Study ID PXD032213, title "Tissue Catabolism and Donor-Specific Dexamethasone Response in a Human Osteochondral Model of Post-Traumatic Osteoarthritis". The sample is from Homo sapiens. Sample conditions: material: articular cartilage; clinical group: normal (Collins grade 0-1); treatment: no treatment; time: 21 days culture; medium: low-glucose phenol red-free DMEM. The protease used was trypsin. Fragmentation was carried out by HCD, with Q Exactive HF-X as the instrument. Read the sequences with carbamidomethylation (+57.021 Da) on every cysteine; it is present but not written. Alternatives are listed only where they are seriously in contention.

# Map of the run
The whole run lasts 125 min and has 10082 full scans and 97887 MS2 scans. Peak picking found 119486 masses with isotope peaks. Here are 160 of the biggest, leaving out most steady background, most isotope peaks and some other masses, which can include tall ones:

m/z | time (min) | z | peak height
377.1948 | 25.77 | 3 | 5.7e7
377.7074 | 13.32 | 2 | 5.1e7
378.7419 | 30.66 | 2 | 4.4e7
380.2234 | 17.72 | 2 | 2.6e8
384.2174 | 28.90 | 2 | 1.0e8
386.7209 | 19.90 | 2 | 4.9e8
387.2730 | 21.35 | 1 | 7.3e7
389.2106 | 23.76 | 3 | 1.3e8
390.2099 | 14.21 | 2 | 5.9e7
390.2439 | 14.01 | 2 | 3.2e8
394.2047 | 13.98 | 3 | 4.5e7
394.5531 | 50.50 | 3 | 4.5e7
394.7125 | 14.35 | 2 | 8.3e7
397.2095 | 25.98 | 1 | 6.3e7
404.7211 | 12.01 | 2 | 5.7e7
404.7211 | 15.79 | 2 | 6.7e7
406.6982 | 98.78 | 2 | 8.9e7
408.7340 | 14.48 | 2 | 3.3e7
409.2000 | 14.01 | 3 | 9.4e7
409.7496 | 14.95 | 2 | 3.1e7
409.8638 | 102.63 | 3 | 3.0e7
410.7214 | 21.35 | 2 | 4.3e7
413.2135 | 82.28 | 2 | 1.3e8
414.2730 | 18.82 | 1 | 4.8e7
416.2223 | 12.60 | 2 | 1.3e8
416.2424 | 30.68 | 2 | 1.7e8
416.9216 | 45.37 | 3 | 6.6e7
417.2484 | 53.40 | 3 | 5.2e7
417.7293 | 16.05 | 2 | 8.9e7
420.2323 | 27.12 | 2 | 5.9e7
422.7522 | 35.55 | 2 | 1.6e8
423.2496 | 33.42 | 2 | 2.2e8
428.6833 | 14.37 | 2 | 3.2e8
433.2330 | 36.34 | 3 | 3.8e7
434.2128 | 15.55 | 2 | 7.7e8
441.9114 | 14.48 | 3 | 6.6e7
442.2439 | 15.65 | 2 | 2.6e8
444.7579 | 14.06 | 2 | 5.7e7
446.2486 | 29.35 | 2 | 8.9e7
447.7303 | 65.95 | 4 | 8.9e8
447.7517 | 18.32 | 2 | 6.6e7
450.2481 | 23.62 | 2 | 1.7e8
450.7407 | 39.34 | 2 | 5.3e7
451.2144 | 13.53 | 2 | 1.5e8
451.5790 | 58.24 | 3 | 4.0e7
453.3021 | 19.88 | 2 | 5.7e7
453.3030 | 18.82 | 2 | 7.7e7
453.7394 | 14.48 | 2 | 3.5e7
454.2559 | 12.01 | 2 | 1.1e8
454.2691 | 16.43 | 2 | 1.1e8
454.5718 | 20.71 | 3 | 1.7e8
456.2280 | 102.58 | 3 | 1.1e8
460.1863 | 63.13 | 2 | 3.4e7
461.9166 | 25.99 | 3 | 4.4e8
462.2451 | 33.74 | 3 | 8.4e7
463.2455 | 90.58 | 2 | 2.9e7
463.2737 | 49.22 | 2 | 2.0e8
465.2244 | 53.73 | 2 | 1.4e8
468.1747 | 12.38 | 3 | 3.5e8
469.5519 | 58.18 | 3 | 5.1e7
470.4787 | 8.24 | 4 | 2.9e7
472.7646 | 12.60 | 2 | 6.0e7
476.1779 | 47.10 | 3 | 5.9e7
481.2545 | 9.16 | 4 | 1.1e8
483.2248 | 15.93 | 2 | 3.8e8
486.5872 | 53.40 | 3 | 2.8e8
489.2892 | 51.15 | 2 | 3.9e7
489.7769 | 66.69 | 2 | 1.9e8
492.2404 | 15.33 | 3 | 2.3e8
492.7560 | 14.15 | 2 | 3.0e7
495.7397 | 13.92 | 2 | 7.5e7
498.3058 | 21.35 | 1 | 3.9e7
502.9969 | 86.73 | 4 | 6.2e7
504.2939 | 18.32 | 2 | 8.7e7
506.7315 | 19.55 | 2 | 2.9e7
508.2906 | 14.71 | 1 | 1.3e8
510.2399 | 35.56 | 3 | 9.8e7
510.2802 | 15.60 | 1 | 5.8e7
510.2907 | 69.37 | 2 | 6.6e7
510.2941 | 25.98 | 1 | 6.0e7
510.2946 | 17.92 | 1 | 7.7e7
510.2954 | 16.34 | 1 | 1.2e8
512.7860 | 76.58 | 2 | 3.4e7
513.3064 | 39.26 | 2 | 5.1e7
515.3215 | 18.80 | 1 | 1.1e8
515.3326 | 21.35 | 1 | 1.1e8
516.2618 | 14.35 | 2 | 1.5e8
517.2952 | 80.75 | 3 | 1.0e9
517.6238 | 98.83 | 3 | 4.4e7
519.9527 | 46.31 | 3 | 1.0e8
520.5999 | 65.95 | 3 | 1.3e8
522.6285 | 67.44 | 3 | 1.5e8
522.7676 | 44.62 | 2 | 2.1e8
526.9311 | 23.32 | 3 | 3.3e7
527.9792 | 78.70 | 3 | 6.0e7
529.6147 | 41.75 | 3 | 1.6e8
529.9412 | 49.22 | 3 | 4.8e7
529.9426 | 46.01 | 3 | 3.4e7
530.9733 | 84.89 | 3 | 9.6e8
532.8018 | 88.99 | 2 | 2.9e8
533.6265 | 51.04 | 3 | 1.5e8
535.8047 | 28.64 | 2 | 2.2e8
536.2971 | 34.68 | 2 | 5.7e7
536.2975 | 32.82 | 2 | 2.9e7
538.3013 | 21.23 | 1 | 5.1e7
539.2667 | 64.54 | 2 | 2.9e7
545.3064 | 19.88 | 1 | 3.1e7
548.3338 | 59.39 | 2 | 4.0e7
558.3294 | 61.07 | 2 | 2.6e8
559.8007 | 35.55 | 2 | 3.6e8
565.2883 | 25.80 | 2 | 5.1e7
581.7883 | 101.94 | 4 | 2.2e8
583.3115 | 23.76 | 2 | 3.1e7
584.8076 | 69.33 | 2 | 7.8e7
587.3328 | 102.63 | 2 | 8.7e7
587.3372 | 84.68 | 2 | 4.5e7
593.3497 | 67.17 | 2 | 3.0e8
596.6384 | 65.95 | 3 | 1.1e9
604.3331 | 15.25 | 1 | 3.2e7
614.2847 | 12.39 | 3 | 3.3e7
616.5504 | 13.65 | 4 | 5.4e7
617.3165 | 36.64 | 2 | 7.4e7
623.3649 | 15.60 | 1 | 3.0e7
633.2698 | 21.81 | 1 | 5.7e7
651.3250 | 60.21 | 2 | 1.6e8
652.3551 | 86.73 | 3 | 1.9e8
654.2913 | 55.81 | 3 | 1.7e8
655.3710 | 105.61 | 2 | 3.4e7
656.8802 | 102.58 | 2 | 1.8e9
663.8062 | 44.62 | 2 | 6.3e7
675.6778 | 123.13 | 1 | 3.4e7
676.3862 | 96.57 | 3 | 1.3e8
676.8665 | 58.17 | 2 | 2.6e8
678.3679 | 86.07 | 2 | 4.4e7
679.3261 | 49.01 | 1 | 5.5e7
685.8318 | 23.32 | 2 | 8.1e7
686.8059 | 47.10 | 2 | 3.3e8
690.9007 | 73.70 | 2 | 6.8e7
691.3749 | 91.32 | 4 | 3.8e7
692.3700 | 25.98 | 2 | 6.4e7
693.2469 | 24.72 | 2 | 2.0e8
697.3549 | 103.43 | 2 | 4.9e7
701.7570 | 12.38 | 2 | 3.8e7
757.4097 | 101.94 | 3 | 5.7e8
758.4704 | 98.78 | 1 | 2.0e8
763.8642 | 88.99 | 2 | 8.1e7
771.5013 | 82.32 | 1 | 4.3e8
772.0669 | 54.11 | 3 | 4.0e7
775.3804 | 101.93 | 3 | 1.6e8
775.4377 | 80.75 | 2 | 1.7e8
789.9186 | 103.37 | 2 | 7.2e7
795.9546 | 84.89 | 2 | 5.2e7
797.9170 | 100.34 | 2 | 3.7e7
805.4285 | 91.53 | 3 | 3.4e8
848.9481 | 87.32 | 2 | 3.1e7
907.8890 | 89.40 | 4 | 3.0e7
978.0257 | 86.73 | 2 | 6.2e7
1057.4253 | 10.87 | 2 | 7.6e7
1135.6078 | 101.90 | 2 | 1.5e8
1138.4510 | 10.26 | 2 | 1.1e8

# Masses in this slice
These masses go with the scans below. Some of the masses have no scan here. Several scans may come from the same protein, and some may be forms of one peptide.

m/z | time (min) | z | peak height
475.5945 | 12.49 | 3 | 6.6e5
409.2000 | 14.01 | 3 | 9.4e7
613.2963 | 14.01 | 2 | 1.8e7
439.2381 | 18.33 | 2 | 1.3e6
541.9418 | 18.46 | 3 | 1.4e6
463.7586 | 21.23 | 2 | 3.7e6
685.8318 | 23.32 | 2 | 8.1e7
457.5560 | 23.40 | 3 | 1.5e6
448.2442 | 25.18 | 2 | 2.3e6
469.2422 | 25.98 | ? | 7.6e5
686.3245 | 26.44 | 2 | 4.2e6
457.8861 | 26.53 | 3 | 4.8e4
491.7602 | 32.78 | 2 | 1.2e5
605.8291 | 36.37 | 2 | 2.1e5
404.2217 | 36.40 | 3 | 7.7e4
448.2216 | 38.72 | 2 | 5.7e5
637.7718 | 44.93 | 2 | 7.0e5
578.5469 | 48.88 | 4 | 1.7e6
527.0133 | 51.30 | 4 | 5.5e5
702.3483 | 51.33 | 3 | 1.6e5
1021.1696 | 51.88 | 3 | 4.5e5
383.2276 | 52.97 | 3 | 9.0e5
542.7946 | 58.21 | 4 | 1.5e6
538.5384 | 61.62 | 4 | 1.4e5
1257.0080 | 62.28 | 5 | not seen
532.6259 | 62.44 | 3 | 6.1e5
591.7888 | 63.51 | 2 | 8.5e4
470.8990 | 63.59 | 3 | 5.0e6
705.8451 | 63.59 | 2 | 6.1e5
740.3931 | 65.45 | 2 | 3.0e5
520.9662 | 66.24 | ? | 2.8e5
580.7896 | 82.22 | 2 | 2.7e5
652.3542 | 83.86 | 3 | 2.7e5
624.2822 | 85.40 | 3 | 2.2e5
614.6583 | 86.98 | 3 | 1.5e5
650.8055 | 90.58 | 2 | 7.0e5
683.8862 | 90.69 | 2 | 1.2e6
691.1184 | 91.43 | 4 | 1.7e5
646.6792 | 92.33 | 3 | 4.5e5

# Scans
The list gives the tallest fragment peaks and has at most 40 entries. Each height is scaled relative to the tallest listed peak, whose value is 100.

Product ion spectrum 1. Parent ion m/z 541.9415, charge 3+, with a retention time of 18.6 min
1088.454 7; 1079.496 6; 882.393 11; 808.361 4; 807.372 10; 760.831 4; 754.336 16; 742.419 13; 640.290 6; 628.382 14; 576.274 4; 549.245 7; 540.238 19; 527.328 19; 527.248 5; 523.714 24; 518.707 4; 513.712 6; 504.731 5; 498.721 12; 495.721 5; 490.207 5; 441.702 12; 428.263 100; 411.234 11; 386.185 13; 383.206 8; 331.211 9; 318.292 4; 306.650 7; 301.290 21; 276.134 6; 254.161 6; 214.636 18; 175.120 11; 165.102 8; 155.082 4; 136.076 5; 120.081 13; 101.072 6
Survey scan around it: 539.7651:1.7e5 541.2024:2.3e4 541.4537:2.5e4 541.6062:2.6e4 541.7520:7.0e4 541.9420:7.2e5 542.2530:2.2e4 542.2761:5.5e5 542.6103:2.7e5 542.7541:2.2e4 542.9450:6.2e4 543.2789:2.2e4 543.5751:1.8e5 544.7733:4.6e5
Fragment ions: 175.12: y1 +R | 331.21: y3 +GV | 428.26: y4 +P | 214.64: y4++ | 527.33: y5 +V | 628.38: y6 +T | 742.42: y7 +N | 254.16: b2 +PR | 383.21: b3 +E | 640.29: b5 +PC | 754.34: b7 +GG | 882.39: b8 +Q | 441.70: b8++ | 498.72: b9++ +N | 549.25: b10++ +T | 411.23: y4-NH3 | 490.21: b9-NH3++ | 540.24: b10-H2O++ | 155.08: int(PG) | 101.07: Imm-Q
Ranking:
  PREPCGGQNTVPGVR (secure)
From: Hyaluronan and proteoglycan link protein 1 (HAPLN1, P10915)

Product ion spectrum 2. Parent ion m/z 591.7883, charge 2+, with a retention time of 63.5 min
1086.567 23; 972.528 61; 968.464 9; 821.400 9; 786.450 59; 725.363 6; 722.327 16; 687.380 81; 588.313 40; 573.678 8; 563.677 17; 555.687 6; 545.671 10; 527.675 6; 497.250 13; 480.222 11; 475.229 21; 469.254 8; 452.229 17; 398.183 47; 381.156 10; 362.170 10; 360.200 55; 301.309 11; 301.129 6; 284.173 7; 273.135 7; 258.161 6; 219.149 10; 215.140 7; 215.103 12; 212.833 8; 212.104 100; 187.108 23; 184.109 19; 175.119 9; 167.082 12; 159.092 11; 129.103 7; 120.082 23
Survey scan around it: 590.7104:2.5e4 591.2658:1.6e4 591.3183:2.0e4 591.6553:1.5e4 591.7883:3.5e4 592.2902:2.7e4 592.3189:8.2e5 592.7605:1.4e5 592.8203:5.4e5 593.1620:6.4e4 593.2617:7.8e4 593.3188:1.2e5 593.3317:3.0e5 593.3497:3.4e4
Fragment ions: 284.17: y2 +HK | 722.33: y6 | 821.40: y7 +V | 968.46: y8 +F | 215.10: b2 +DV | 362.17: b3 +F | 129.10: y1-H2O | 187.11: a2 | 120.08: Imm-F
Ranking:
  DVFVSMGYHK (favoured)
From: Hyaluronan and proteoglycan link protein 1 (HAPLN1, P10915), if the peptide is right

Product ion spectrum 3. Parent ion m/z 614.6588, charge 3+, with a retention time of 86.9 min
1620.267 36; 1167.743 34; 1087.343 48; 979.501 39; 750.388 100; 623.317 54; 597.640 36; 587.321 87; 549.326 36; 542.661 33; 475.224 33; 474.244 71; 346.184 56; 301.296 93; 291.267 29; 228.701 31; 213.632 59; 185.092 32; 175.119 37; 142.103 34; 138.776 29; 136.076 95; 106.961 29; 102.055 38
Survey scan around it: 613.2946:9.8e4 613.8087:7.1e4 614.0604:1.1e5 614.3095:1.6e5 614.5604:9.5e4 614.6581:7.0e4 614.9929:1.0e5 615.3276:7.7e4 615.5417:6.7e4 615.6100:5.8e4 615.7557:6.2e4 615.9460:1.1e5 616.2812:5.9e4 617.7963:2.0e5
Fragment ions: 175.12: y1 +R | 346.18: y3 +GN | 474.24: y4 +Q | 587.32: y5 +L | 750.39: y6 +Y | 623.32: b6 | 102.06: Imm-E | 136.08: Imm-Y
Ranking:
  PPVNTNLENLYLQGNR (probable)
From: Fibromodulin (FMOD, Q06828)

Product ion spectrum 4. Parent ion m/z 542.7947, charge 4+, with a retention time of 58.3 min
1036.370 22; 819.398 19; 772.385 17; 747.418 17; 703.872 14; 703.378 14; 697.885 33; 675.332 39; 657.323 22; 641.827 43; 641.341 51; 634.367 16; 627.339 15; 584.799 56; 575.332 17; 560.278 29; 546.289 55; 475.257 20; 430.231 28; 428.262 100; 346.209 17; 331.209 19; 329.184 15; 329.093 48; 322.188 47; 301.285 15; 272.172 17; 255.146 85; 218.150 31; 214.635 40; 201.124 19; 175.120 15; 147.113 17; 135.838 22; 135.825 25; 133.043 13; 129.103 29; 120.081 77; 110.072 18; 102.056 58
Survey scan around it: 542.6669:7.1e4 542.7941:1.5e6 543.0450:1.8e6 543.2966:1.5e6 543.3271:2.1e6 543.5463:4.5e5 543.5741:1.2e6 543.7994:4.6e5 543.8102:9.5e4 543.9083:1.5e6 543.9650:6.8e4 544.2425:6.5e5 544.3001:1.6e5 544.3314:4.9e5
Fragment ions: 147.11: y1 +K | 218.15: y2 +A | 346.21: y3 +Q | 475.26: y4 +E | 546.29: y5 +A | 675.33: y6 +E | 703.38: y13++ | 322.19: b3 +AIH | 634.37: b6 +IQA | 584.80: b11++ | 641.34: b12++ +L | 697.89: b13++ +L | 747.42: b14++ +V | 129.10: y1-H2O | 201.12: y2-NH3 | 329.18: y3-NH3 | 657.32: y6-H2O | 102.06: Imm-E | 110.07: Imm-H
Ranking:
  AIHIQAENGPHLLVEAEQAK (secure)
From: Hyaluronan and proteoglycan link protein 1 (HAPLN1, P10915)

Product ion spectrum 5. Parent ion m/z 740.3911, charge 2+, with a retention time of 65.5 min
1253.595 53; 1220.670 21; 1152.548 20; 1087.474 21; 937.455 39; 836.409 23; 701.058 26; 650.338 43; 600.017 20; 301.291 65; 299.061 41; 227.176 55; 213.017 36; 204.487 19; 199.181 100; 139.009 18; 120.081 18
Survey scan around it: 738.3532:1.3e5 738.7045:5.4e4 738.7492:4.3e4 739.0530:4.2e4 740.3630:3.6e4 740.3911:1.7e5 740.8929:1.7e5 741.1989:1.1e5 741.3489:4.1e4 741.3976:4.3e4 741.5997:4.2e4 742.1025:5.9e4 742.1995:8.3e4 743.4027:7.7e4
Fragment ions: 650.34: y6 | 836.41: y7 +W | 937.46: y8 +T | 1152.55: y10 +TN | 1253.60: y11 +T | 227.18: b2 +IL | 199.18: a2
Ranking:
  ILTTNTWSSELSK (probable)
From: UDP-glucose 6-dehydrogenase (UGDH, O60701)

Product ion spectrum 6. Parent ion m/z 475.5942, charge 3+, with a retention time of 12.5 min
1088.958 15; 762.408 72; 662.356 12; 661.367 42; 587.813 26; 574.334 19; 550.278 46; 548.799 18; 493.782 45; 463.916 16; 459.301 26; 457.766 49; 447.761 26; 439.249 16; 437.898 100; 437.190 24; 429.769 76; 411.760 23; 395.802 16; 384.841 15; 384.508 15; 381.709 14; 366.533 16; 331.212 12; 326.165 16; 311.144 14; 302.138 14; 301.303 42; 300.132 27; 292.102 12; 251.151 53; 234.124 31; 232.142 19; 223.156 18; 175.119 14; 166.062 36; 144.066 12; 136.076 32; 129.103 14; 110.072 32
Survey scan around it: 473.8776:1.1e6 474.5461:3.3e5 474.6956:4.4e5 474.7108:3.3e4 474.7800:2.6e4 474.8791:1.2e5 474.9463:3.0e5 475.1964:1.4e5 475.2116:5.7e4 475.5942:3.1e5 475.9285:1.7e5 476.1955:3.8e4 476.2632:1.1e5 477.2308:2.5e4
Fragment ions: 175.12: y1 +R | 232.14: y2 +G | 331.21: y3 +V | 459.30: y4 +K | 574.33: y5 +D | 661.37: y6 +S | 762.41: y7 +T | 381.71: y7++ | 587.81: y11++ | 437.90: y12+++ +H | 251.15: b2 +LH | 550.28: b5 +GNQ | 223.16: a2 | 300.13: int(GNQ) | 437.19: int(HGNQ) | 110.07: Imm-H
Ranking:
  LHGNQITSDKVGR (secure)
From: Fibromodulin (FMOD, Q06828)

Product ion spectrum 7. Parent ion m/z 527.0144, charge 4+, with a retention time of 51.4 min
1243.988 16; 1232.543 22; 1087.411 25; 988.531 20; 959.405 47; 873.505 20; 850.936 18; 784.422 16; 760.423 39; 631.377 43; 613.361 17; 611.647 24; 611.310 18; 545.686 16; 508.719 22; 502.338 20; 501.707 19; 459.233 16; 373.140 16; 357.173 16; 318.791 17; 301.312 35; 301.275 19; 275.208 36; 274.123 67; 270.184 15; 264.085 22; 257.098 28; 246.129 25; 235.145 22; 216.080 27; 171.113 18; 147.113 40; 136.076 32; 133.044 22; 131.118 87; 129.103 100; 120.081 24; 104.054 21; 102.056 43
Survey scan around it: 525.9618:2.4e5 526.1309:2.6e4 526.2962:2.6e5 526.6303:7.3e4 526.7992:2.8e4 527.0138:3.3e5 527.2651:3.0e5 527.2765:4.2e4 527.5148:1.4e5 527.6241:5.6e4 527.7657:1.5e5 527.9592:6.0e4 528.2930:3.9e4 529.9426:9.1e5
Fragment ions: 147.11: y1 +K | 275.21: y2 +K | 502.34: y4 +NI | 631.38: y5 +E | 760.42: y6 +E | 873.51: y7 +L | 988.53: y8 +D | 850.94: y14++ | 611.31: y15+++ +M | 274.12: b2 +LC | 1232.54: b10 | 129.10: y1-H2O | 613.36: y5-H2O | 246.13: a2 | 373.14: int(EEN) | 102.06: Imm-E | 104.05: Imm-M | 133.04: Imm-C(cam) | 611.65: y15+++ 13C
Ranking:
  LCMVRPCEADLEENIKK (secure)
From: CCN family member 2 (CCN2, P29279)

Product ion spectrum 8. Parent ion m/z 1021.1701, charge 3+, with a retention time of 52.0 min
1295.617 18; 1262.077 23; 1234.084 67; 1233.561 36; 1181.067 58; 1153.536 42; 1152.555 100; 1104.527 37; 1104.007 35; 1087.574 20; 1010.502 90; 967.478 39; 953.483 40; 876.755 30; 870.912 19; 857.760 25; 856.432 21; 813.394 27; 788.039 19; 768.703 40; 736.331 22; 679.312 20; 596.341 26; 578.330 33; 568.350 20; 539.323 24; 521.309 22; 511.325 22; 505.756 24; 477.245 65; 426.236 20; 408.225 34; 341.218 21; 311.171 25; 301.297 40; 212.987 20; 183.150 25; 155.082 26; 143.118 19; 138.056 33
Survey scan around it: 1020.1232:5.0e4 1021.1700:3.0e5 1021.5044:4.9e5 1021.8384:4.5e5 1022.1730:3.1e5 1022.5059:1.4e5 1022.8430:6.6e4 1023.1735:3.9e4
Fragment ions: none
Ranking: none found

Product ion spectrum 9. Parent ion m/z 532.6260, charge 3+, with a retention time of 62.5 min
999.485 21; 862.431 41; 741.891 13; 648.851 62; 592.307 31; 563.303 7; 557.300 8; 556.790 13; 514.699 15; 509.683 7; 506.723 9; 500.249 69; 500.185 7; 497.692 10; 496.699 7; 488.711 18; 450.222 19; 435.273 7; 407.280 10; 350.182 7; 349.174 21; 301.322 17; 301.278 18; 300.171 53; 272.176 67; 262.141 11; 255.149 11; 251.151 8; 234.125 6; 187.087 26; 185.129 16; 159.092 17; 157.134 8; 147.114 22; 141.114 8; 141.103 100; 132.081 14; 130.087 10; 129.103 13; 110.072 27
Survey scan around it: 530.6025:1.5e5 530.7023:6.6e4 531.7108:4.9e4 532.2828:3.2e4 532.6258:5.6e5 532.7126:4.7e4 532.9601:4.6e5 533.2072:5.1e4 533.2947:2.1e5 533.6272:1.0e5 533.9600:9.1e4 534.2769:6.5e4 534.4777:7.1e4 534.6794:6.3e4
Fragment ions: 147.11: y1 +K | 262.14: y2 +D | 349.17: y3 +S | 450.22: y4 +T | 563.30: y5 +I | 862.43: y8 +GNQ | 999.49: y9 +H | 500.25: y9++ | 556.79: y10++ +L | 592.31: y11++ +A | 648.85: y12++ +I | 741.89: y13++ +W | 300.17: b2 +LW | 129.10: y1-H2O | 130.09: y1-NH3 | 272.18: a2 | 157.13: int(IA-CO) | 185.13: int(IA) | 251.15: int(LH) | 435.27: int(IALH) | 110.07: Imm-H | 159.09: Imm-W
Ranking:
  LWIALHGNQITSDK (secure)
From: Fibromodulin (FMOD, Q06828)

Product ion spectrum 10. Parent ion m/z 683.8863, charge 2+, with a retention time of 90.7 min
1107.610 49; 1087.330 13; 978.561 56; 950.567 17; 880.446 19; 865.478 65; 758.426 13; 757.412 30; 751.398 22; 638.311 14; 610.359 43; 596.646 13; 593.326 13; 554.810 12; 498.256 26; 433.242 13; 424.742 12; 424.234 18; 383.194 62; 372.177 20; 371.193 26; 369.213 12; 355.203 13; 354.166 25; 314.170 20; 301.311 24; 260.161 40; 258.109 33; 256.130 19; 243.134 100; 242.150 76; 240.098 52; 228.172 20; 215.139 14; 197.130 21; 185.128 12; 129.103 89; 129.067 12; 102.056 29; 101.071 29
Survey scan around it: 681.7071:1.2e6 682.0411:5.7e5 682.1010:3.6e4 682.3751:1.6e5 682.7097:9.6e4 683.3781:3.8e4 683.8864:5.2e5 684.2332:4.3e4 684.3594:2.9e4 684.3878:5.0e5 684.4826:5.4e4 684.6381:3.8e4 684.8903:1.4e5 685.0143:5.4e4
Fragment ions: 260.16: y2 +QL | 757.41: y7 | 228.17: b2 +KV | 610.36: b6 | 865.48: b9 +PSA | 433.24: b9++ | 978.56: b10 +L | 1107.61: b11 +E | 242.15: y2-H2O | 243.13: y2-NH3 | 371.19: y3-H2O | 372.18: y3-NH3 | 593.33: b6-NH3 | 424.23: b9-H2O++ | 950.57: a10 | 185.13: int(AL) | 197.13: int(VP) | 240.10: int(EQ-H2O) | 256.13: int(PSA) | 258.11: int(EQ) | 314.17: int(ALE) | 369.21: int(LPSA) | 383.19: int(PDGL) | 498.26: int(PSALE) | 101.07: Imm-Q | 102.06: Imm-E
Ranking:
  KVPDGLPSALEQL (probable)
From: Fibromodulin (FMOD, Q06828)

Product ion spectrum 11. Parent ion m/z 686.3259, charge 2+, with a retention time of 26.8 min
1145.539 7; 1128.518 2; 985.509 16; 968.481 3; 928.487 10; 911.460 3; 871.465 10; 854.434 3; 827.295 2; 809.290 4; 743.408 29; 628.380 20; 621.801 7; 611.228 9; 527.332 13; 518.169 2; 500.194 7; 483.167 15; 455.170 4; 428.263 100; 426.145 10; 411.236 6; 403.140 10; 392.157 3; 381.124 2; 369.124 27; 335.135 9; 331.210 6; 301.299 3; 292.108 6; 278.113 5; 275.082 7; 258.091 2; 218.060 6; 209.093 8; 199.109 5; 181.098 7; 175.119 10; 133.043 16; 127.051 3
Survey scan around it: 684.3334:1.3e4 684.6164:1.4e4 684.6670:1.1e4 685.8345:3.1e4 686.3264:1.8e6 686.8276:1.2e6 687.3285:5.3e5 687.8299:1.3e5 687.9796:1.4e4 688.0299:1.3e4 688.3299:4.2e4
Relative to scan 1, this peptide measures about 252.17 Da lighter. Recurring here: that scan's y1, y3, y4, y5 and y6.
Fragment ions: 175.12: y1 +R | 331.21: y3 +GV | 428.26: y4 +P | 527.33: y5 +V | 628.38: y6 +T | 743.41: y7 +N(deam) | 871.47: y8 +Q | 928.49: y9 +G | 985.51: y10 +G | 1145.54: y11 +C | 621.80: y12++ +P | 411.24: y4-NH3 | 854.43: y8-NH3 | 911.46: y9-NH3 | 968.48: y10-NH3 | 1128.52: y11-NH3 | 209.09: b2-H2O | 369.12: b3-H2O | 426.15: b4-H2O | 483.17: b5-H2O | 611.23: b6-H2O | 827.30: b8-H2O | 199.11: a2 | 218.06: int(CG) | 258.09: int(PC) | 275.08: int(CGG) | 403.14: int(CGGQ) | 500.19: int(PCGGQ) | 133.04: Imm-C(cam)
Ranking:
  EPCGGQN(deam)TVPGVR (secure)
From: Hyaluronan and proteoglycan link protein 1 (HAPLN1, P10915)

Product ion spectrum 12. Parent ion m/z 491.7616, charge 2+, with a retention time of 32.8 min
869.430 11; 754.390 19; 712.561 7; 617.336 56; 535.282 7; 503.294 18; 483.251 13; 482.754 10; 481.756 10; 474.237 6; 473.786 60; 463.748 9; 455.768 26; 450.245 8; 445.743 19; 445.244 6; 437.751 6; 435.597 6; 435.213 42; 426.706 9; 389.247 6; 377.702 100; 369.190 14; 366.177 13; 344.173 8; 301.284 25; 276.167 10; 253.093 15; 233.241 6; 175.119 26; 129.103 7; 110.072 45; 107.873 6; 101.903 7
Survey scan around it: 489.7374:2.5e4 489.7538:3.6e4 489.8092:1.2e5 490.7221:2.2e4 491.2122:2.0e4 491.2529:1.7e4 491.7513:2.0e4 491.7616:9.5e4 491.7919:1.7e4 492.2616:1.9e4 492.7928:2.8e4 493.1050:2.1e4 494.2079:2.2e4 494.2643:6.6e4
Fragment ions: 175.12: y1 +R | 276.17: y2 +T | 389.25: y3 +L | 503.29: y4 +N | 617.34: y5 +N | 754.39: y6 +H | 377.70: y6++ | 869.43: y7 +D | 435.21: y7++ | 366.18: b3 +LDH | 369.19: y6-NH3++ | 426.71: y7-NH3++ | 482.75: prec-H2O++ | 483.25: prec-NH3++ | 253.09: int(DH) | 110.07: Imm-H
Ranking:
  LDHNNLTR (secure)
From: Fibromodulin (FMOD, Q06828)

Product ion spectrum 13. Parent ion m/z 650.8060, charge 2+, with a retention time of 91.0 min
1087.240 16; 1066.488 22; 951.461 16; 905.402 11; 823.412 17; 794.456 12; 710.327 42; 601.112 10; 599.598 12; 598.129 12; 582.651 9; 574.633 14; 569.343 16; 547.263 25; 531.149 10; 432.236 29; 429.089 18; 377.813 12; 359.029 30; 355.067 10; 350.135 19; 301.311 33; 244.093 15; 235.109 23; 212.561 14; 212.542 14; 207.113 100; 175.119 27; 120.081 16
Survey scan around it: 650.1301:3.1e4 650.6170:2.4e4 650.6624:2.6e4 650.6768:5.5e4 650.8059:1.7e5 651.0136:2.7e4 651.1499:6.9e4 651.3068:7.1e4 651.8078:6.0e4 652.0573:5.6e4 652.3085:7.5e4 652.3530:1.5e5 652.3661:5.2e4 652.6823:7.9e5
Fragment ions: 175.12: y1 +R | 432.24: y3 +AW | 547.26: y4 +D | 710.33: y5 +Y | 823.41: y6 +L | 951.46: y7 +Q | 1066.49: y8 +D | 235.11: b2 +SF | 350.14: b3 +D | 207.11: a2 | 244.09: int(DQ) | 120.08: Imm-F
Ranking:
  SFDQLYDAWR (secure)
From: Hyaluronan and proteoglycan link protein 1 (HAPLN1, P10915)

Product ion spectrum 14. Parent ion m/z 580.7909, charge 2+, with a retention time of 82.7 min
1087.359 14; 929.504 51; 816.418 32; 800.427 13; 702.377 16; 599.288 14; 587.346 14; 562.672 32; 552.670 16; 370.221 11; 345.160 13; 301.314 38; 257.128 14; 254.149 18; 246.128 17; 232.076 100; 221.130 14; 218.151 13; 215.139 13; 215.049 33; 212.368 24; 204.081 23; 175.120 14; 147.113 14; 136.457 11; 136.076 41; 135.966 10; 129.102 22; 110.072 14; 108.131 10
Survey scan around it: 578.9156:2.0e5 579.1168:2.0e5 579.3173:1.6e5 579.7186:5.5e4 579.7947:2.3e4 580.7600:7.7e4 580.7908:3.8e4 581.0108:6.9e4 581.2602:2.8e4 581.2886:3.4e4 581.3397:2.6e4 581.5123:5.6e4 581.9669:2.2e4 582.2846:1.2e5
Fragment ions: 147.11: y1 +K | 218.15: y2 +A | 587.35: y6 | 702.38: y7 +D | 816.42: y8 +N | 929.50: y9 +L | 232.08: b2 +AC | 345.16: b3 +L | 129.10: y1-H2O | 204.08: a2
Ranking:
  ACLNDGAQIAK (secure)
From: Hyaluronan and proteoglycan link protein 1 (HAPLN1, P10915)

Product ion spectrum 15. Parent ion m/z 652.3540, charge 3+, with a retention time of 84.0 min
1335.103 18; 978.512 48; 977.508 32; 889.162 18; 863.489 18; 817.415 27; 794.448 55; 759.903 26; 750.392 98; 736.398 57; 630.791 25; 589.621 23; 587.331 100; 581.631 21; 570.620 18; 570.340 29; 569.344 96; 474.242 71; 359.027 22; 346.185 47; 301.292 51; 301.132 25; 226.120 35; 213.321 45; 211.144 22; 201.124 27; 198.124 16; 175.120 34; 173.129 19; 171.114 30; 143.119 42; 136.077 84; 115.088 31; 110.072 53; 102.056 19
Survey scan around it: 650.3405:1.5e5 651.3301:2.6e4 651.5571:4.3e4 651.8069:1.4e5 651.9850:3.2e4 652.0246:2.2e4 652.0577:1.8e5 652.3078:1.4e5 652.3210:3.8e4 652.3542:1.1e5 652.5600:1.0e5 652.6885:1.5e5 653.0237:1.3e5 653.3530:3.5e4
Compared with scan 3, the neutral mass is about 113.09 Da heavier. The peaks in common include scan 3's y1, y3, y4, y5 and y6. Moved by the same mass: scan 3's b6 to 736.40 (b7 here).
Fragment ions: 175.12: y1 +R | 346.19: y3 +GN | 474.24: y4 +Q | 587.33: y5 +L | 750.39: y6 +Y | 863.49: y7 +L | 977.51: y8 +N | 211.14: b2 +IP | 736.40: b7 | 978.51: b9 +LE | 102.06: Imm-E | 136.08: Imm-Y
Ranking:
  IPPVNTNLENLYLQGNR (secure)
From: Fibromodulin (FMOD, Q06828)

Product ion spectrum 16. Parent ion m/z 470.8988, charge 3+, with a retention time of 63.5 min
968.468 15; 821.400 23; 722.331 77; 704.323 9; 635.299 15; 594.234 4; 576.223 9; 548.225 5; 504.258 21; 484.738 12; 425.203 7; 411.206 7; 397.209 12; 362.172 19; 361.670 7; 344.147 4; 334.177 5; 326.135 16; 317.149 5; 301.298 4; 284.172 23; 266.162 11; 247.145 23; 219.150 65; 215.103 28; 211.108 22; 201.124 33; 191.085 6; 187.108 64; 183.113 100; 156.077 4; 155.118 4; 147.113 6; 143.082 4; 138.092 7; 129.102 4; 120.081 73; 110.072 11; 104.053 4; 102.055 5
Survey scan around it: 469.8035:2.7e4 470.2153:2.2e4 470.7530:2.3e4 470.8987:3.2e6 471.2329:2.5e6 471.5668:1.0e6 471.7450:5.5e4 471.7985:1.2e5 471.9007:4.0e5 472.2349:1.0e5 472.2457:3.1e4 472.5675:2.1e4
Fragment ions: 147.11: y1 +K | 284.17: y2 +H | 504.26: y4 +GY | 635.30: y5 +M | 722.33: y6 +S | 361.67: y6++ | 821.40: y7 +V | 411.21: y7++ | 968.47: y8 +F | 484.74: y8++ | 344.15: b3 +EVD | 129.10: y1-H2O | 266.16: y2-H2O | 704.32: y6-H2O | 211.11: b2-H2O | 326.14: b3-H2O | 425.20: b4-H2O | 102.06: a1 | 201.12: a2 | 187.11: int(VS) | 215.10: int(VD) | 219.15: int(VF-CO) | 247.15: int(VF) | 334.18: int(FVS) | 362.17: int(DVF) | 104.05: Imm-M | 110.07: Imm-H | 120.08: Imm-F
Ranking:
  EVDVFVSMGYHK (secure)
From: Hyaluronan and proteoglycan link protein 1 (HAPLN1, P10915)

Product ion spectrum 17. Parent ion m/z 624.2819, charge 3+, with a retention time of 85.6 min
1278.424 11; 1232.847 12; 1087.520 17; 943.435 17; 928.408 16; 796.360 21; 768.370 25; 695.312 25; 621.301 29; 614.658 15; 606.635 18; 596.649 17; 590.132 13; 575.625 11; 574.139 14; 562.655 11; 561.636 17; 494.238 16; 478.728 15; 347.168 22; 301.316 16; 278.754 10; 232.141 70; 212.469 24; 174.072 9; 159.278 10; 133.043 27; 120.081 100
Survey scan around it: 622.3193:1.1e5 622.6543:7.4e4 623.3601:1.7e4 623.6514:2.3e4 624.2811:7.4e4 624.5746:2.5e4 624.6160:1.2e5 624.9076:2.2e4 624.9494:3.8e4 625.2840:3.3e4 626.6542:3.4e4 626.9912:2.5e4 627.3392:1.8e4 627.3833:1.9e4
Fragment ions: 232.14: y2 +GR | 347.17: y3 +N(deam) | 494.24: y4 +F | 695.31: y6 +SN | 796.36: y7 +T | 943.44: y8 +F | 621.30: b5 | 768.37: b6 +F | 928.41: b7 +C | 120.08: Imm-F | 133.04: Imm-C(cam)
Ranking:
  SRYDVFCFTSNFN(deam)GR (secure)
From: Hyaluronan and proteoglycan link protein 1 (HAPLN1, P10915)

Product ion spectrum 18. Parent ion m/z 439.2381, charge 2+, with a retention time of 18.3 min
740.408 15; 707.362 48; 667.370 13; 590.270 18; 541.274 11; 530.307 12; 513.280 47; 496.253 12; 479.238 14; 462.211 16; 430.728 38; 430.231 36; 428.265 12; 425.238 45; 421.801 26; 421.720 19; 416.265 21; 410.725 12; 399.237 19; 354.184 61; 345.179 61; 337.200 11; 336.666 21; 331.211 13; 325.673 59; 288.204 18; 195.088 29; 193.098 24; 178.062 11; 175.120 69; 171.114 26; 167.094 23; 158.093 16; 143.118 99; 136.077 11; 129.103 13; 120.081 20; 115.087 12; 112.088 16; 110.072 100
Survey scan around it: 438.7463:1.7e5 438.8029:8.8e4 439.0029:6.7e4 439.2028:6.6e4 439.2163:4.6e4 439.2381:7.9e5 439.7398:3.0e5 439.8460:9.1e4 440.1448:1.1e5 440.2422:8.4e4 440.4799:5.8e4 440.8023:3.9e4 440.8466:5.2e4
Fragment ions: 175.12: y1 +R | 288.20: y2 +L | 416.27: y3 +Q | 325.67: y5++ +D(-h2o)H | 707.36: y6 +G | 354.18: y6++ | 410.73: y7++ +L | 171.11: b2 +GL | 462.21: b5 +GD(-h2o)H | 590.27: b6 +Q | 158.09: y1-NH3 | 399.24: y3-NH3 | 345.18: y6-H2O++ | 143.12: a2 | 430.23: prec-H2O++ | 430.73: prec-NH3++ | 110.07: Imm-H | 112.09: Imm-R-NH3
Ranking:
  GLGD(-h2o)HQLR (uncertain)
  GLGHD(-h2o)QLR (outside chance)
The peaks leave doubt about the order of one residue pair.
From: Protein phosphatase 1M (PPM1M, Q96MI6), if the peptide is right

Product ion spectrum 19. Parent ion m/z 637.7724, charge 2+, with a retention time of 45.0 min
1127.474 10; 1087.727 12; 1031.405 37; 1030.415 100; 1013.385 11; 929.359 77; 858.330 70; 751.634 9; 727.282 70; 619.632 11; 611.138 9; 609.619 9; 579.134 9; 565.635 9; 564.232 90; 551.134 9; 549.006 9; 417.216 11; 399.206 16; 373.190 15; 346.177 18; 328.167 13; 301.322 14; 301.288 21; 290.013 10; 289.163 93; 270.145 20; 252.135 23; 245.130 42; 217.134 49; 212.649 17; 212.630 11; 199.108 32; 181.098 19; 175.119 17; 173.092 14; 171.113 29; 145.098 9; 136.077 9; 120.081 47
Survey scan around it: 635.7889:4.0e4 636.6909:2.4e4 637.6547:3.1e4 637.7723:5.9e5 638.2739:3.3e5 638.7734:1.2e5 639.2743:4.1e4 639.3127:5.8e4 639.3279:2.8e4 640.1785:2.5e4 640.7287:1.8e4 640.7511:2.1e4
Fragment ions: 175.12: y1 +R | 289.16: y2 +N | 727.28: y5 +YCD | 858.33: y6 +M | 929.36: y7 +A | 1030.42: y8 +T | 1127.47: y9 +P | 564.23: y9++ | 245.13: b2 +FP | 346.18: b3 +T | 417.22: b4 +A | 1013.39: y8-NH3 | 328.17: b3-H2O | 399.21: b4-H2O | 217.13: a2 | 145.10: int(TA-CO) | 171.11: int(PT-CO) | 173.09: int(TA) | 181.10: int(PT-H2O) | 199.11: int(PT) | 252.14: int(PTA-H2O) | 270.15: int(PTA) | 120.08: Imm-F | 136.08: Imm-Y
Ranking:
  FPTAMYCDNR (secure)
From: Fibromodulin (FMOD, Q06828)

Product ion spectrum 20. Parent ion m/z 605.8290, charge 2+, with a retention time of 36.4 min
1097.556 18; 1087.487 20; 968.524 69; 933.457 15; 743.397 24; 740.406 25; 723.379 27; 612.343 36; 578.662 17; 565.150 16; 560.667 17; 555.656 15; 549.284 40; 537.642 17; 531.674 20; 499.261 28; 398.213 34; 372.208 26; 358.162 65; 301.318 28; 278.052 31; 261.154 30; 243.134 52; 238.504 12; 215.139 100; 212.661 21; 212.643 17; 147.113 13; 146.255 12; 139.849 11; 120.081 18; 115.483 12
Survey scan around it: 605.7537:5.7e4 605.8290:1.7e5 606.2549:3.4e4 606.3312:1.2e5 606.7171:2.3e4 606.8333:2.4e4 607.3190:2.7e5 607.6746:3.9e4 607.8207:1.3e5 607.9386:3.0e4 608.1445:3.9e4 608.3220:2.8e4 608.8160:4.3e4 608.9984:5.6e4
Fragment ions: 147.11: y1 +K | 261.15: y2 +N | 398.21: y3 +H | 499.26: y4 +T | 612.34: y5 +L | 740.41: y6 +Q | 968.52: y8 +DL | 1097.56: y9 +E | 549.28: y9++ | 243.13: b2 +LE | 358.16: b3 +D | 723.38: y6-NH3 | 933.46: b8-NH3 | 215.14: a2
Ranking:
  LEDLQLTHNK (secure)
From: Lumican (LUM, P51884)

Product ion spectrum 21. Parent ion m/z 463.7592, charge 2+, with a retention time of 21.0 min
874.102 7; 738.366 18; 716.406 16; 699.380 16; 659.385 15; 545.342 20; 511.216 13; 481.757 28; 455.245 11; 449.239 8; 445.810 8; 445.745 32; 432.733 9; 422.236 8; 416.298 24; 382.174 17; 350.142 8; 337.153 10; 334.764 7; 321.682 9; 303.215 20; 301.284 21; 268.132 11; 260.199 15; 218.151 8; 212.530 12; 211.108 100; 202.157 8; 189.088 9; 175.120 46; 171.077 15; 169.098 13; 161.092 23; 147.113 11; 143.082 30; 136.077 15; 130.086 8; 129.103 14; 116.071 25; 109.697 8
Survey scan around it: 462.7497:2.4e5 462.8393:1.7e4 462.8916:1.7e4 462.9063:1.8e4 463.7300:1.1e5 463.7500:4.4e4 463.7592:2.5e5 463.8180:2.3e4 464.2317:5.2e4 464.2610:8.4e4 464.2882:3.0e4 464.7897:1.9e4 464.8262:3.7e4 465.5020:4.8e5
Fragment ions: 175.12: y1 +R | 303.22: y2 +K | 416.30: y3 +I | 545.34: y4 +E | 659.39: y5 +N | 716.41: y6 +G | 211.11: b2 +LD(-h2o) | 268.13: b3 +G | 382.17: b4 +N | 511.22: b5 +E | 321.68: y5-NH3++ | 699.38: y6-NH3 | 455.25: prec-NH3++
Ranking:
  LD(-h2o)GNEIKR (probable)
From: Fibromodulin (FMOD, Q06828)

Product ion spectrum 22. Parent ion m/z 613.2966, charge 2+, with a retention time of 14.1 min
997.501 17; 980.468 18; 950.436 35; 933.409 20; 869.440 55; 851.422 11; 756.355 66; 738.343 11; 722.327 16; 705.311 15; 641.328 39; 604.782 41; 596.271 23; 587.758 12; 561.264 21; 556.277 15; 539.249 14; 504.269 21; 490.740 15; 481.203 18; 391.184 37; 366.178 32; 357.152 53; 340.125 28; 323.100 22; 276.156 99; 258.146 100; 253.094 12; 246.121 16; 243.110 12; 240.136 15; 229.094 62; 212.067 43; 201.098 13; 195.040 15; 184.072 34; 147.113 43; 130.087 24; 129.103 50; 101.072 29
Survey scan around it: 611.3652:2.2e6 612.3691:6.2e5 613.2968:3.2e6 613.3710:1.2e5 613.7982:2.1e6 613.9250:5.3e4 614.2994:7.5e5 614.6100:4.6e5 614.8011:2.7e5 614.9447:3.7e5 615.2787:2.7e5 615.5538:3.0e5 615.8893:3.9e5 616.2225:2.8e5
Fragment ions: 147.11: y1 +K | 276.16: y2 +E | 391.18: y3 +D | 504.27: y4 +I | 641.33: y5 +H | 756.36: y6 +D | 869.44: y7 +I | 997.50: y8 +Q | 556.28: y9++ +N | 229.09: b2 +NN | 357.15: b3 +Q | 722.33: b6 +IDH | 950.44: b8 +ID | 129.10: y1-H2O | 130.09: y1-NH3 | 258.15: y2-H2O | 738.34: y6-H2O | 851.42: y7-H2O | 980.47: y8-NH3 | 490.74: y8-NH3++ | 212.07: b2-NH3 | 340.13: b3-NH3 | 933.41: b8-NH3 | 201.10: a2 | 604.78: prec-NH3++ | 243.11: int(NQ) | 253.09: int(DH) | 366.18: int(IDH) | 481.20: int(DHID) | 101.07: Imm-Q
Ranking:
  NNQIDHIDEK (secure)
From: Lumican (LUM, P51884)

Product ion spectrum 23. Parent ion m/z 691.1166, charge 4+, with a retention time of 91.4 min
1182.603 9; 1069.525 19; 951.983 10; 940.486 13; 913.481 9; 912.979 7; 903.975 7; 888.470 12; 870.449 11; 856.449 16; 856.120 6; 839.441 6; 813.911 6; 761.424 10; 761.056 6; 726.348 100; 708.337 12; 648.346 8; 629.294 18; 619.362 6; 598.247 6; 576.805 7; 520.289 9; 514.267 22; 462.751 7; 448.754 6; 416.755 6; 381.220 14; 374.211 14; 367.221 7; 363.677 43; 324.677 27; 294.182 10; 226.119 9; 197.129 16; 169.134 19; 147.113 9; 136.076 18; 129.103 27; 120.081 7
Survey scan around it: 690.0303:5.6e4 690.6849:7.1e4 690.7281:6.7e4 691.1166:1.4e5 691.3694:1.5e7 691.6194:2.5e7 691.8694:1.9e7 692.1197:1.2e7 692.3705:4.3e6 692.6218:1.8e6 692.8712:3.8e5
Fragment ions: 147.11: y1 +K | 648.35: b6 | 324.68: b6++ | 381.22: b7++ +L | 129.10: y1-H2O
Ranking:
  LKGPDHLASSCLWHLQGPKDLM(ox)LK as its M+1 isotope (uncertain)
  LKGPDHLASSCLWHLQGP(ox)KDLMLK as its M+1 isotope (outside chance)
The peaks do not settle the modification site.
From: Transmembrane protease serine 6 (TMPRSS6, Q8IU80), if the peptide is right

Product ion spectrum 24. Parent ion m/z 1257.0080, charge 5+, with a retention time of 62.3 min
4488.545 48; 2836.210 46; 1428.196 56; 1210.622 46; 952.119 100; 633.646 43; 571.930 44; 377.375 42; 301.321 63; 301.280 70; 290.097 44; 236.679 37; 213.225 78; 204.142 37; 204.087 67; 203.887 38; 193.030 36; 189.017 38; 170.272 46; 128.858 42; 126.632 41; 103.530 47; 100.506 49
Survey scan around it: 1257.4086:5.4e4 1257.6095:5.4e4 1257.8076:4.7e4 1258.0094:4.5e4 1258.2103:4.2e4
Fragment ions: none
Ranking: none found

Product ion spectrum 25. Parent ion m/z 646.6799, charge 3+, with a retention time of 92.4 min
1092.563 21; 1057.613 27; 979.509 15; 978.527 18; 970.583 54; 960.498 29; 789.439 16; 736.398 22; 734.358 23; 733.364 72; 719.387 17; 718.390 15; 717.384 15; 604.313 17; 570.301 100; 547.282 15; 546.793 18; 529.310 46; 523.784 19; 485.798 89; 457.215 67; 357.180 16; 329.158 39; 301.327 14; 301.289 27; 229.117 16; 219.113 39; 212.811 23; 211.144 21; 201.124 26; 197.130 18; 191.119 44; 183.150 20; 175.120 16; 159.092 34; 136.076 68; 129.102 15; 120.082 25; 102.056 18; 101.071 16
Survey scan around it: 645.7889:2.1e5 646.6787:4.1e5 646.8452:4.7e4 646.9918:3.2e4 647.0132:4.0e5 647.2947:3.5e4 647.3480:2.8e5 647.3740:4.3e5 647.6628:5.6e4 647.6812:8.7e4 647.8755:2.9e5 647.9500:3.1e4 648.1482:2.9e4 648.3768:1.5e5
Compared with scan 15, this peptide measures about 17.02 Da lighter. Shared peaks include that scan's b2, b7, b9 and y1. Moved by the same mass: scan 15's y3 to 329.16, y4 to 457.22, y5 to 570.30, y6 to 733.36, y8 to 960.50.
Fragment ions: 175.12: y1 +R | 329.16: y3 +GN(-nh3) | 457.22: y4 +Q | 570.30: y5 +L | 733.36: y6 +Y | 960.50: y8 +NL | 211.14: b2 +IP | 736.40: b7 | 978.53: b9 +LE | 1092.56: b10 +N | 718.39: b7-H2O | 183.15: a2 | 197.13: int(PV) | 357.18: int(NLE) | 101.07: Imm-Q | 102.06: Imm-E | 136.08: Imm-Y
Ranking:
  IPPVNTNLENLYLQGN(-nh3)R (favoured)
From: Fibromodulin (FMOD, Q06828), if the peptide is right

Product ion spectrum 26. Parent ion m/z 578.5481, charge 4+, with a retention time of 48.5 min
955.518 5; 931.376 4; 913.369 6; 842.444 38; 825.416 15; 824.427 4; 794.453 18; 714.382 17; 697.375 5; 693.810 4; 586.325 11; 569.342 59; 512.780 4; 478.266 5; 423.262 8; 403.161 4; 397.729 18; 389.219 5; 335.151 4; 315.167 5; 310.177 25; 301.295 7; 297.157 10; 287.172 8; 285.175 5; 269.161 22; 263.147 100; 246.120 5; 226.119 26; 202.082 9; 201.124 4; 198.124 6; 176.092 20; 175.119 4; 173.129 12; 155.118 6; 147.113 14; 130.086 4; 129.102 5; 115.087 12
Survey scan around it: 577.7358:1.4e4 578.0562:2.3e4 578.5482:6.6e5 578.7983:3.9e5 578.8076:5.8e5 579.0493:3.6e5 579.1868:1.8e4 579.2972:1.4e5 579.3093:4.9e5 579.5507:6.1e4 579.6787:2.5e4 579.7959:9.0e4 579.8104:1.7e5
Fragment ions: 147.11: y1 +K | 310.18: y2 +Y | 842.44: b7 | 955.52: b8 +L | 129.10: y1-H2O | 130.09: y1-NH3 | 824.43: b7-H2O | 825.42: b7-NH3
Ranking:
  WLDTQVVLAMPYDTPVP(ox)GYK as its M+2 isotope (uncertain)
From: Glycogen phosphorylase, brain form (PYGB, P11216), if the peptide is right

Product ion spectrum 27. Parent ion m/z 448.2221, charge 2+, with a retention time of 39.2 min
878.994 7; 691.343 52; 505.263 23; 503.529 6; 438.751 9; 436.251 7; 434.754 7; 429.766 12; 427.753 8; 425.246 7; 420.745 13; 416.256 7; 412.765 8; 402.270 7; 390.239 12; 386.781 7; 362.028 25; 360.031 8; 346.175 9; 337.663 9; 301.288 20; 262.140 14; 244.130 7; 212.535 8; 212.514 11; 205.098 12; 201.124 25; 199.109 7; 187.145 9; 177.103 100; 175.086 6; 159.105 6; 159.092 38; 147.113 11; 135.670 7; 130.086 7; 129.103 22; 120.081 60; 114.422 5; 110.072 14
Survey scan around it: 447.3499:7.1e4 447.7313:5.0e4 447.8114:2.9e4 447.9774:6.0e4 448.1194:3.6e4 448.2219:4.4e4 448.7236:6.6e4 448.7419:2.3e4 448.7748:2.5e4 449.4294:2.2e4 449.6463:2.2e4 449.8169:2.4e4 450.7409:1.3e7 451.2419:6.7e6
Fragment ions: 147.11: y1 +K | 262.14: y2 +D | 390.24: y3 +K | 505.26: y4 +D | 691.34: y5 +W | 346.18: y5++ | 205.10: b2 +GF | 129.10: y1-H2O | 130.09: y1-NH3 | 244.13: y2-H2O | 337.66: y5-NH3++ | 177.10: a2 | 120.08: Imm-F | 159.09: Imm-W
Ranking:
  GFWDKDK (secure)
From: Hyaluronan and proteoglycan link protein 1 (HAPLN1, P10915)

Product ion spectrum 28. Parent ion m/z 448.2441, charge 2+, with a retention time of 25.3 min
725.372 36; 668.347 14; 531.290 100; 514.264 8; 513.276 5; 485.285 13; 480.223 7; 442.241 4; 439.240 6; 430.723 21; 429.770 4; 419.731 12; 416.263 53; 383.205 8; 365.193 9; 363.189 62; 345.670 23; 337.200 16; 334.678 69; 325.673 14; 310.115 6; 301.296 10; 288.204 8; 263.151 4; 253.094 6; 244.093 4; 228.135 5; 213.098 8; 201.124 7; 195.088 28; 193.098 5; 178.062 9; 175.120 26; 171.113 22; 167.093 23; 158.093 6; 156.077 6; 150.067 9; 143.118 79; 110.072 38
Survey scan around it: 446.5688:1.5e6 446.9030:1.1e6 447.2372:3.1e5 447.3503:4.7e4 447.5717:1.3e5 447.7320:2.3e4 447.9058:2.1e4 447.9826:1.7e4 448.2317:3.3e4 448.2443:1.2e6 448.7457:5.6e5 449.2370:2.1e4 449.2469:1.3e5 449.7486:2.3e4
Fragment ions: 175.12: y1 +R | 288.20: y2 +L | 416.26: y3 +Q | 531.29: y4 +D | 668.35: y5 +H | 334.68: y5++ | 725.37: y6 +G | 363.19: y6++ | 419.73: y7++ +L | 171.11: b2 +GL | 228.14: b3 +G | 365.19: b4 +H | 480.22: b5 +D | 158.09: y1-NH3 | 513.28: y4-H2O | 514.26: y4-NH3 | 325.67: y5-H2O++ | 143.12: a2 | 337.20: a4 | 439.24: prec-H2O++ | 167.09: int(GH-CO) | 195.09: int(GH) | 244.09: int(DQ) | 253.09: int(HD) | 310.12: int(GHD) | 110.07: Imm-H
Ranking:
  GLGHDQLR (favoured)

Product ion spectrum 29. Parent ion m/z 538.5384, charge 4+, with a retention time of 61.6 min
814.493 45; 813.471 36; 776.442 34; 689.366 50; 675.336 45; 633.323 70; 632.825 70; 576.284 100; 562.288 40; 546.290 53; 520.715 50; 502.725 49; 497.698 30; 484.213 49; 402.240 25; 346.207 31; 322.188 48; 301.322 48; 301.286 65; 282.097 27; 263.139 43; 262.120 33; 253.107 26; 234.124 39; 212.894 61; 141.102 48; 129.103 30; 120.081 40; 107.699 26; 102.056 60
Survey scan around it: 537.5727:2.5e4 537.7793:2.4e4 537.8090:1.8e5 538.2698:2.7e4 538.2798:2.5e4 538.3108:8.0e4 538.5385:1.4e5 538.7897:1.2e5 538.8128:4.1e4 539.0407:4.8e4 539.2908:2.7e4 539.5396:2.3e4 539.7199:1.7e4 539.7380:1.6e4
Fragment ions: 346.21: y3 +QAK | 546.29: y5 +AE | 675.34: y6 +E | 322.19: b3 +AIH | 576.28: b11++ | 632.83: b12++ +L | 689.37: b13++ +L | 129.10: y1-H2O | 102.06: Imm-E | 633.32: b12++ 13C
Ranking:
  AIHIQAEN(-nh3)GPHLLVEAEQAK (outside chance)
  AIHIQ(-nh3)AENGPHLLVEAEQAK (outside chance)
The peaks do not settle the modification site.
From: Hyaluronan and proteoglycan link protein 1 (HAPLN1, P10915), if the peptide is right

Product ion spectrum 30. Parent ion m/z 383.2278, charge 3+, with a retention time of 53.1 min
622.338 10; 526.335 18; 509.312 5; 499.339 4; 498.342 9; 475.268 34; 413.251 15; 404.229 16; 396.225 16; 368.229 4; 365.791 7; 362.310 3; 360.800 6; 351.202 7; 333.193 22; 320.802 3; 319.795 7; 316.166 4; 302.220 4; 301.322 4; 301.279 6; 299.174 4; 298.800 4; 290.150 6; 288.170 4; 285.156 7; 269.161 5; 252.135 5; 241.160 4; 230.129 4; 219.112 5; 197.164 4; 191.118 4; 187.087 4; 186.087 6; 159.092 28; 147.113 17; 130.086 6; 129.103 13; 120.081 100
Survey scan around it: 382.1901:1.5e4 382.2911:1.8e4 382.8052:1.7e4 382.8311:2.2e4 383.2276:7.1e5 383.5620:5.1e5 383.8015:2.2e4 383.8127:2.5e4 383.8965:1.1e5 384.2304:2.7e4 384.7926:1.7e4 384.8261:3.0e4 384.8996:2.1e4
Fragment ions: 147.11: y1 +K | 333.19: y2 +W | 404.23: y3 +A | 475.27: y4 +A | 622.34: y5 +F | 413.25: b4 | 526.34: b5 +I | 129.10: y1-H2O | 130.09: y1-NH3 | 316.17: y2-NH3 | 396.23: b4-NH3 | 509.31: b5-NH3 | 498.34: a5 | 186.09: int(GQ) | 191.12: int(FA-CO) | 219.11: int(FA) | 285.16: int(VGQ) | 290.15: int(FAA) | 299.17: int(GQI) | 120.08: Imm-F | 159.09: Imm-W
Ranking:
  KVGQIFAAWK (favoured)
  KVGQLFAAWK (outside chance)
These differ only by I and L, which have the same mass.
From: Hyaluronan and proteoglycan link protein 1 (HAPLN1, P10915) (or a close relative)

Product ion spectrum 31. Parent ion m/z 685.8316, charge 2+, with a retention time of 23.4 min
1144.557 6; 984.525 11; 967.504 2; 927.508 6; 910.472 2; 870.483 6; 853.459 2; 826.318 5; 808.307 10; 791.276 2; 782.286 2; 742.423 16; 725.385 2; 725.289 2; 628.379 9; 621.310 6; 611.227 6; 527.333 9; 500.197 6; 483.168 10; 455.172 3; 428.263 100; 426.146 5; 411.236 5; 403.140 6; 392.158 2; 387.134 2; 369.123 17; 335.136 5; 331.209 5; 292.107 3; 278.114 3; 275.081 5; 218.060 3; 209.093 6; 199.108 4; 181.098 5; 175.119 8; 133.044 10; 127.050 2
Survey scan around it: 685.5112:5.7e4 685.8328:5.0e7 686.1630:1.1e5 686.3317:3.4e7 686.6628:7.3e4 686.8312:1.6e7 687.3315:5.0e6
Relative to scan 11, the neutral mass is about 0.99 Da lighter. Shared peaks include scan 11's y1, y3, y4, y5 and y6. Moved by the same mass: that scan's y7 to 742.42, y8 to 870.48, y9 to 927.51, y10 to 984.53, y11 to 1144.56.
Fragment ions: 175.12: y1 +R | 331.21: y3 +GV | 428.26: y4 +P | 527.33: y5 +V | 628.38: y6 +T | 742.42: y7 +N | 870.48: y8 +Q | 927.51: y9 +G | 984.53: y10 +G | 1144.56: y11 +C | 621.31: y12++ +P | 387.13: b3 +EPC | 411.24: y4-NH3 | 853.46: y8-NH3 | 910.47: y9-NH3 | 967.50: y10-NH3 | 209.09: b2-H2O | 369.12: b3-H2O | 426.15: b4-H2O | 483.17: b5-H2O | 611.23: b6-H2O | 826.32: b8-H2O | 199.11: a2 | 218.06: int(CG) | 275.08: int(CGG) | 403.14: int(CGGQ) | 500.20: int(PCGGQ) | 133.04: Imm-C(cam)
Ranking:
  EPCGGQNTVPGVR (secure)
From: Hyaluronan and proteoglycan link protein 1 (HAPLN1, P10915)

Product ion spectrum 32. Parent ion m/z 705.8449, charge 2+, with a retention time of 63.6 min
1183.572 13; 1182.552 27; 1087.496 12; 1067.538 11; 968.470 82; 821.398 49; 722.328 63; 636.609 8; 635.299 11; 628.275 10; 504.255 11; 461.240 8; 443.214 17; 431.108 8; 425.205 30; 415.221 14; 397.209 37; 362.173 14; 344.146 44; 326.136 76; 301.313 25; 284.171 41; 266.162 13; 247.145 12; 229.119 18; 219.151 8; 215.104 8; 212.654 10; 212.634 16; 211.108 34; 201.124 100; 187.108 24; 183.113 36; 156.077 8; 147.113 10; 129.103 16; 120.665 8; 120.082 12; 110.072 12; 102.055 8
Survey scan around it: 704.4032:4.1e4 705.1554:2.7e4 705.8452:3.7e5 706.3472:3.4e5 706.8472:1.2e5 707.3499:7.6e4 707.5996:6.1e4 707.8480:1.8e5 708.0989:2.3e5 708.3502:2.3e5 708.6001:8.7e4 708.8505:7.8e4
The same neutral mass as scan 16, in a different charge state and at about the same time. Shared peaks include that scan's b3, y1, y2, y4, y5, y6, y7 and y8.
Fragment ions: 147.11: y1 +K | 284.17: y2 +H | 504.26: y4 +GY | 635.30: y5 +M | 722.33: y6 +S | 821.40: y7 +V | 968.47: y8 +F | 1067.54: y9 +V | 1182.55: y10 +D | 229.12: b2 +EV | 344.15: b3 +D | 443.21: b4 +V | 129.10: y1-H2O | 266.16: y2-H2O | 211.11: b2-H2O | 326.14: b3-H2O | 425.21: b4-H2O | 102.06: a1 | 201.12: a2 | 415.22: a4 | 187.11: int(VS) | 215.10: int(VD) | 219.15: int(VF-CO) | 247.15: int(VF) | 362.17: int(DVF) | 461.24: int(VDVF) | 110.07: Imm-H | 120.08: Imm-F
Ranking:
  EVDVFVSMGYHK (secure)
From: Hyaluronan and proteoglycan link protein 1 (HAPLN1, P10915)

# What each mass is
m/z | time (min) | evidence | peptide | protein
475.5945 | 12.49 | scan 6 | LHGNQITSDKVGR | FMOD
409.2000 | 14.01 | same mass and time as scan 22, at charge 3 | NNQIDHIDEK | LUM
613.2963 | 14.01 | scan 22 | NNQIDHIDEK | LUM
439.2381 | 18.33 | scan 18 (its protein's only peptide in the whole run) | GLGD(-h2o)HQLR (uncertain) | PPM1M, if the peptide is right (rests on one peptide)
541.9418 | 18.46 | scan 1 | PREPCGGQNTVPGVR | HAPLN1
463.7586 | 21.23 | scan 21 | LD(-h2o)GNEIKR | FMOD
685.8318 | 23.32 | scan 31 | EPCGGQNTVPGVR | HAPLN1
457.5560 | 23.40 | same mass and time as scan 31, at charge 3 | EPCGGQNTVPGVR | HAPLN1
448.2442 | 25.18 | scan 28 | GLGHDQLR (uncertain) | -
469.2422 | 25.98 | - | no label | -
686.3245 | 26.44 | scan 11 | EPCGGQN(deam)TVPGVR | HAPLN1
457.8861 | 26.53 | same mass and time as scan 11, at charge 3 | EPCGGQN(deam)TVPGVR | HAPLN1
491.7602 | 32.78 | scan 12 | LDHNNLTR | FMOD
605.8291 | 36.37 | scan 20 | LEDLQLTHNK | LUM
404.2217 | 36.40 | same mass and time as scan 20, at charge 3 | LEDLQLTHNK | LUM
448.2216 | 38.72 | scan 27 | GFWDKDK | HAPLN1
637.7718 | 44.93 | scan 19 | FPTAMYCDNR | FMOD
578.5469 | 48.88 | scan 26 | WLDTQVVLAMPYDTPVP(ox)GYK as its M+2 isotope (uncertain) | PYGB, if the peptide is right
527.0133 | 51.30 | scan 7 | LCMVRPCEADLEENIKK | CCN2
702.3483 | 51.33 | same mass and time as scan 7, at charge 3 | LCMVRPCEADLEENIKK | CCN2
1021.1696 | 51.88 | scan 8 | no label | -
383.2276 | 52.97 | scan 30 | KVGQIFAAWK (I or L uncertain) | HAPLN1 (or a close relative)
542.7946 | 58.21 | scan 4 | AIHIQAENGPHLLVEAEQAK | HAPLN1
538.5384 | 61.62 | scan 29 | AIHIQAEN(-nh3)GPHLLVEAEQAK (only a guess) | HAPLN1, if the peptide is right
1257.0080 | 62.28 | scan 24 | no label | -
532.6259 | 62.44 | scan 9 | LWIALHGNQITSDK | FMOD
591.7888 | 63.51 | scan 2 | DVFVSMGYHK (uncertain) | HAPLN1, if the peptide is right
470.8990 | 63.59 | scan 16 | EVDVFVSMGYHK | HAPLN1
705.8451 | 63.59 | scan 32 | EVDVFVSMGYHK | HAPLN1
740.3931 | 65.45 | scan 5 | ILTTNTWSSELSK | UGDH
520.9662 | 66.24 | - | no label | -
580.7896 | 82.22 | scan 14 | ACLNDGAQIAK | HAPLN1
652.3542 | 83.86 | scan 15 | IPPVNTNLENLYLQGNR | FMOD
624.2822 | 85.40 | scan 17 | SRYDVFCFTSNFN(deam)GR | HAPLN1
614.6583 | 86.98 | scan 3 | PPVNTNLENLYLQGNR | FMOD
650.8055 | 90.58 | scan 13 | SFDQLYDAWR | HAPLN1
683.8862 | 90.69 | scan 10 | KVPDGLPSALEQL | FMOD
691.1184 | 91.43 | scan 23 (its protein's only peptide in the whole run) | LKGPDHLASSCLWHLQGPKDLM(ox)LK as its M+1 isotope (only a guess) | TMPRSS6, if the peptide is right (rests on one peptide)
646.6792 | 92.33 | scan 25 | IPPVNTNLENLYLQGN(-nh3)R (uncertain) | FMOD, if the peptide is right

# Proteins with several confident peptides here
- Scans 1, 4, 11, 13, 14, 16, 17, 27, 30, 31 and 32: 9 peptides of Hyaluronan and proteoglycan link protein 1 (HAPLN1, P10915). These scans cover residues 29-48, 91-102, 190-199, 222-236, 239-260 and 278-297 of its 354 residues. 1 of the peptides could also come from a close relative. Scans 2 and 29 may belong here too.
- Scans 3, 6, 9, 10, 12, 15, 19 and 21: 8 peptides of Fibromodulin (FMOD, Q06828). These scans cover residues 86-95, 132-148, 162-169, 237-249, 308-324 and 350-357 of its 376 residues. Scan 25 may belong here too.
- Scans 20 and 22: 2 peptides of Lumican (LUM, P51884). These scans cover residues 75-84 and 139-148 of its 338 residues.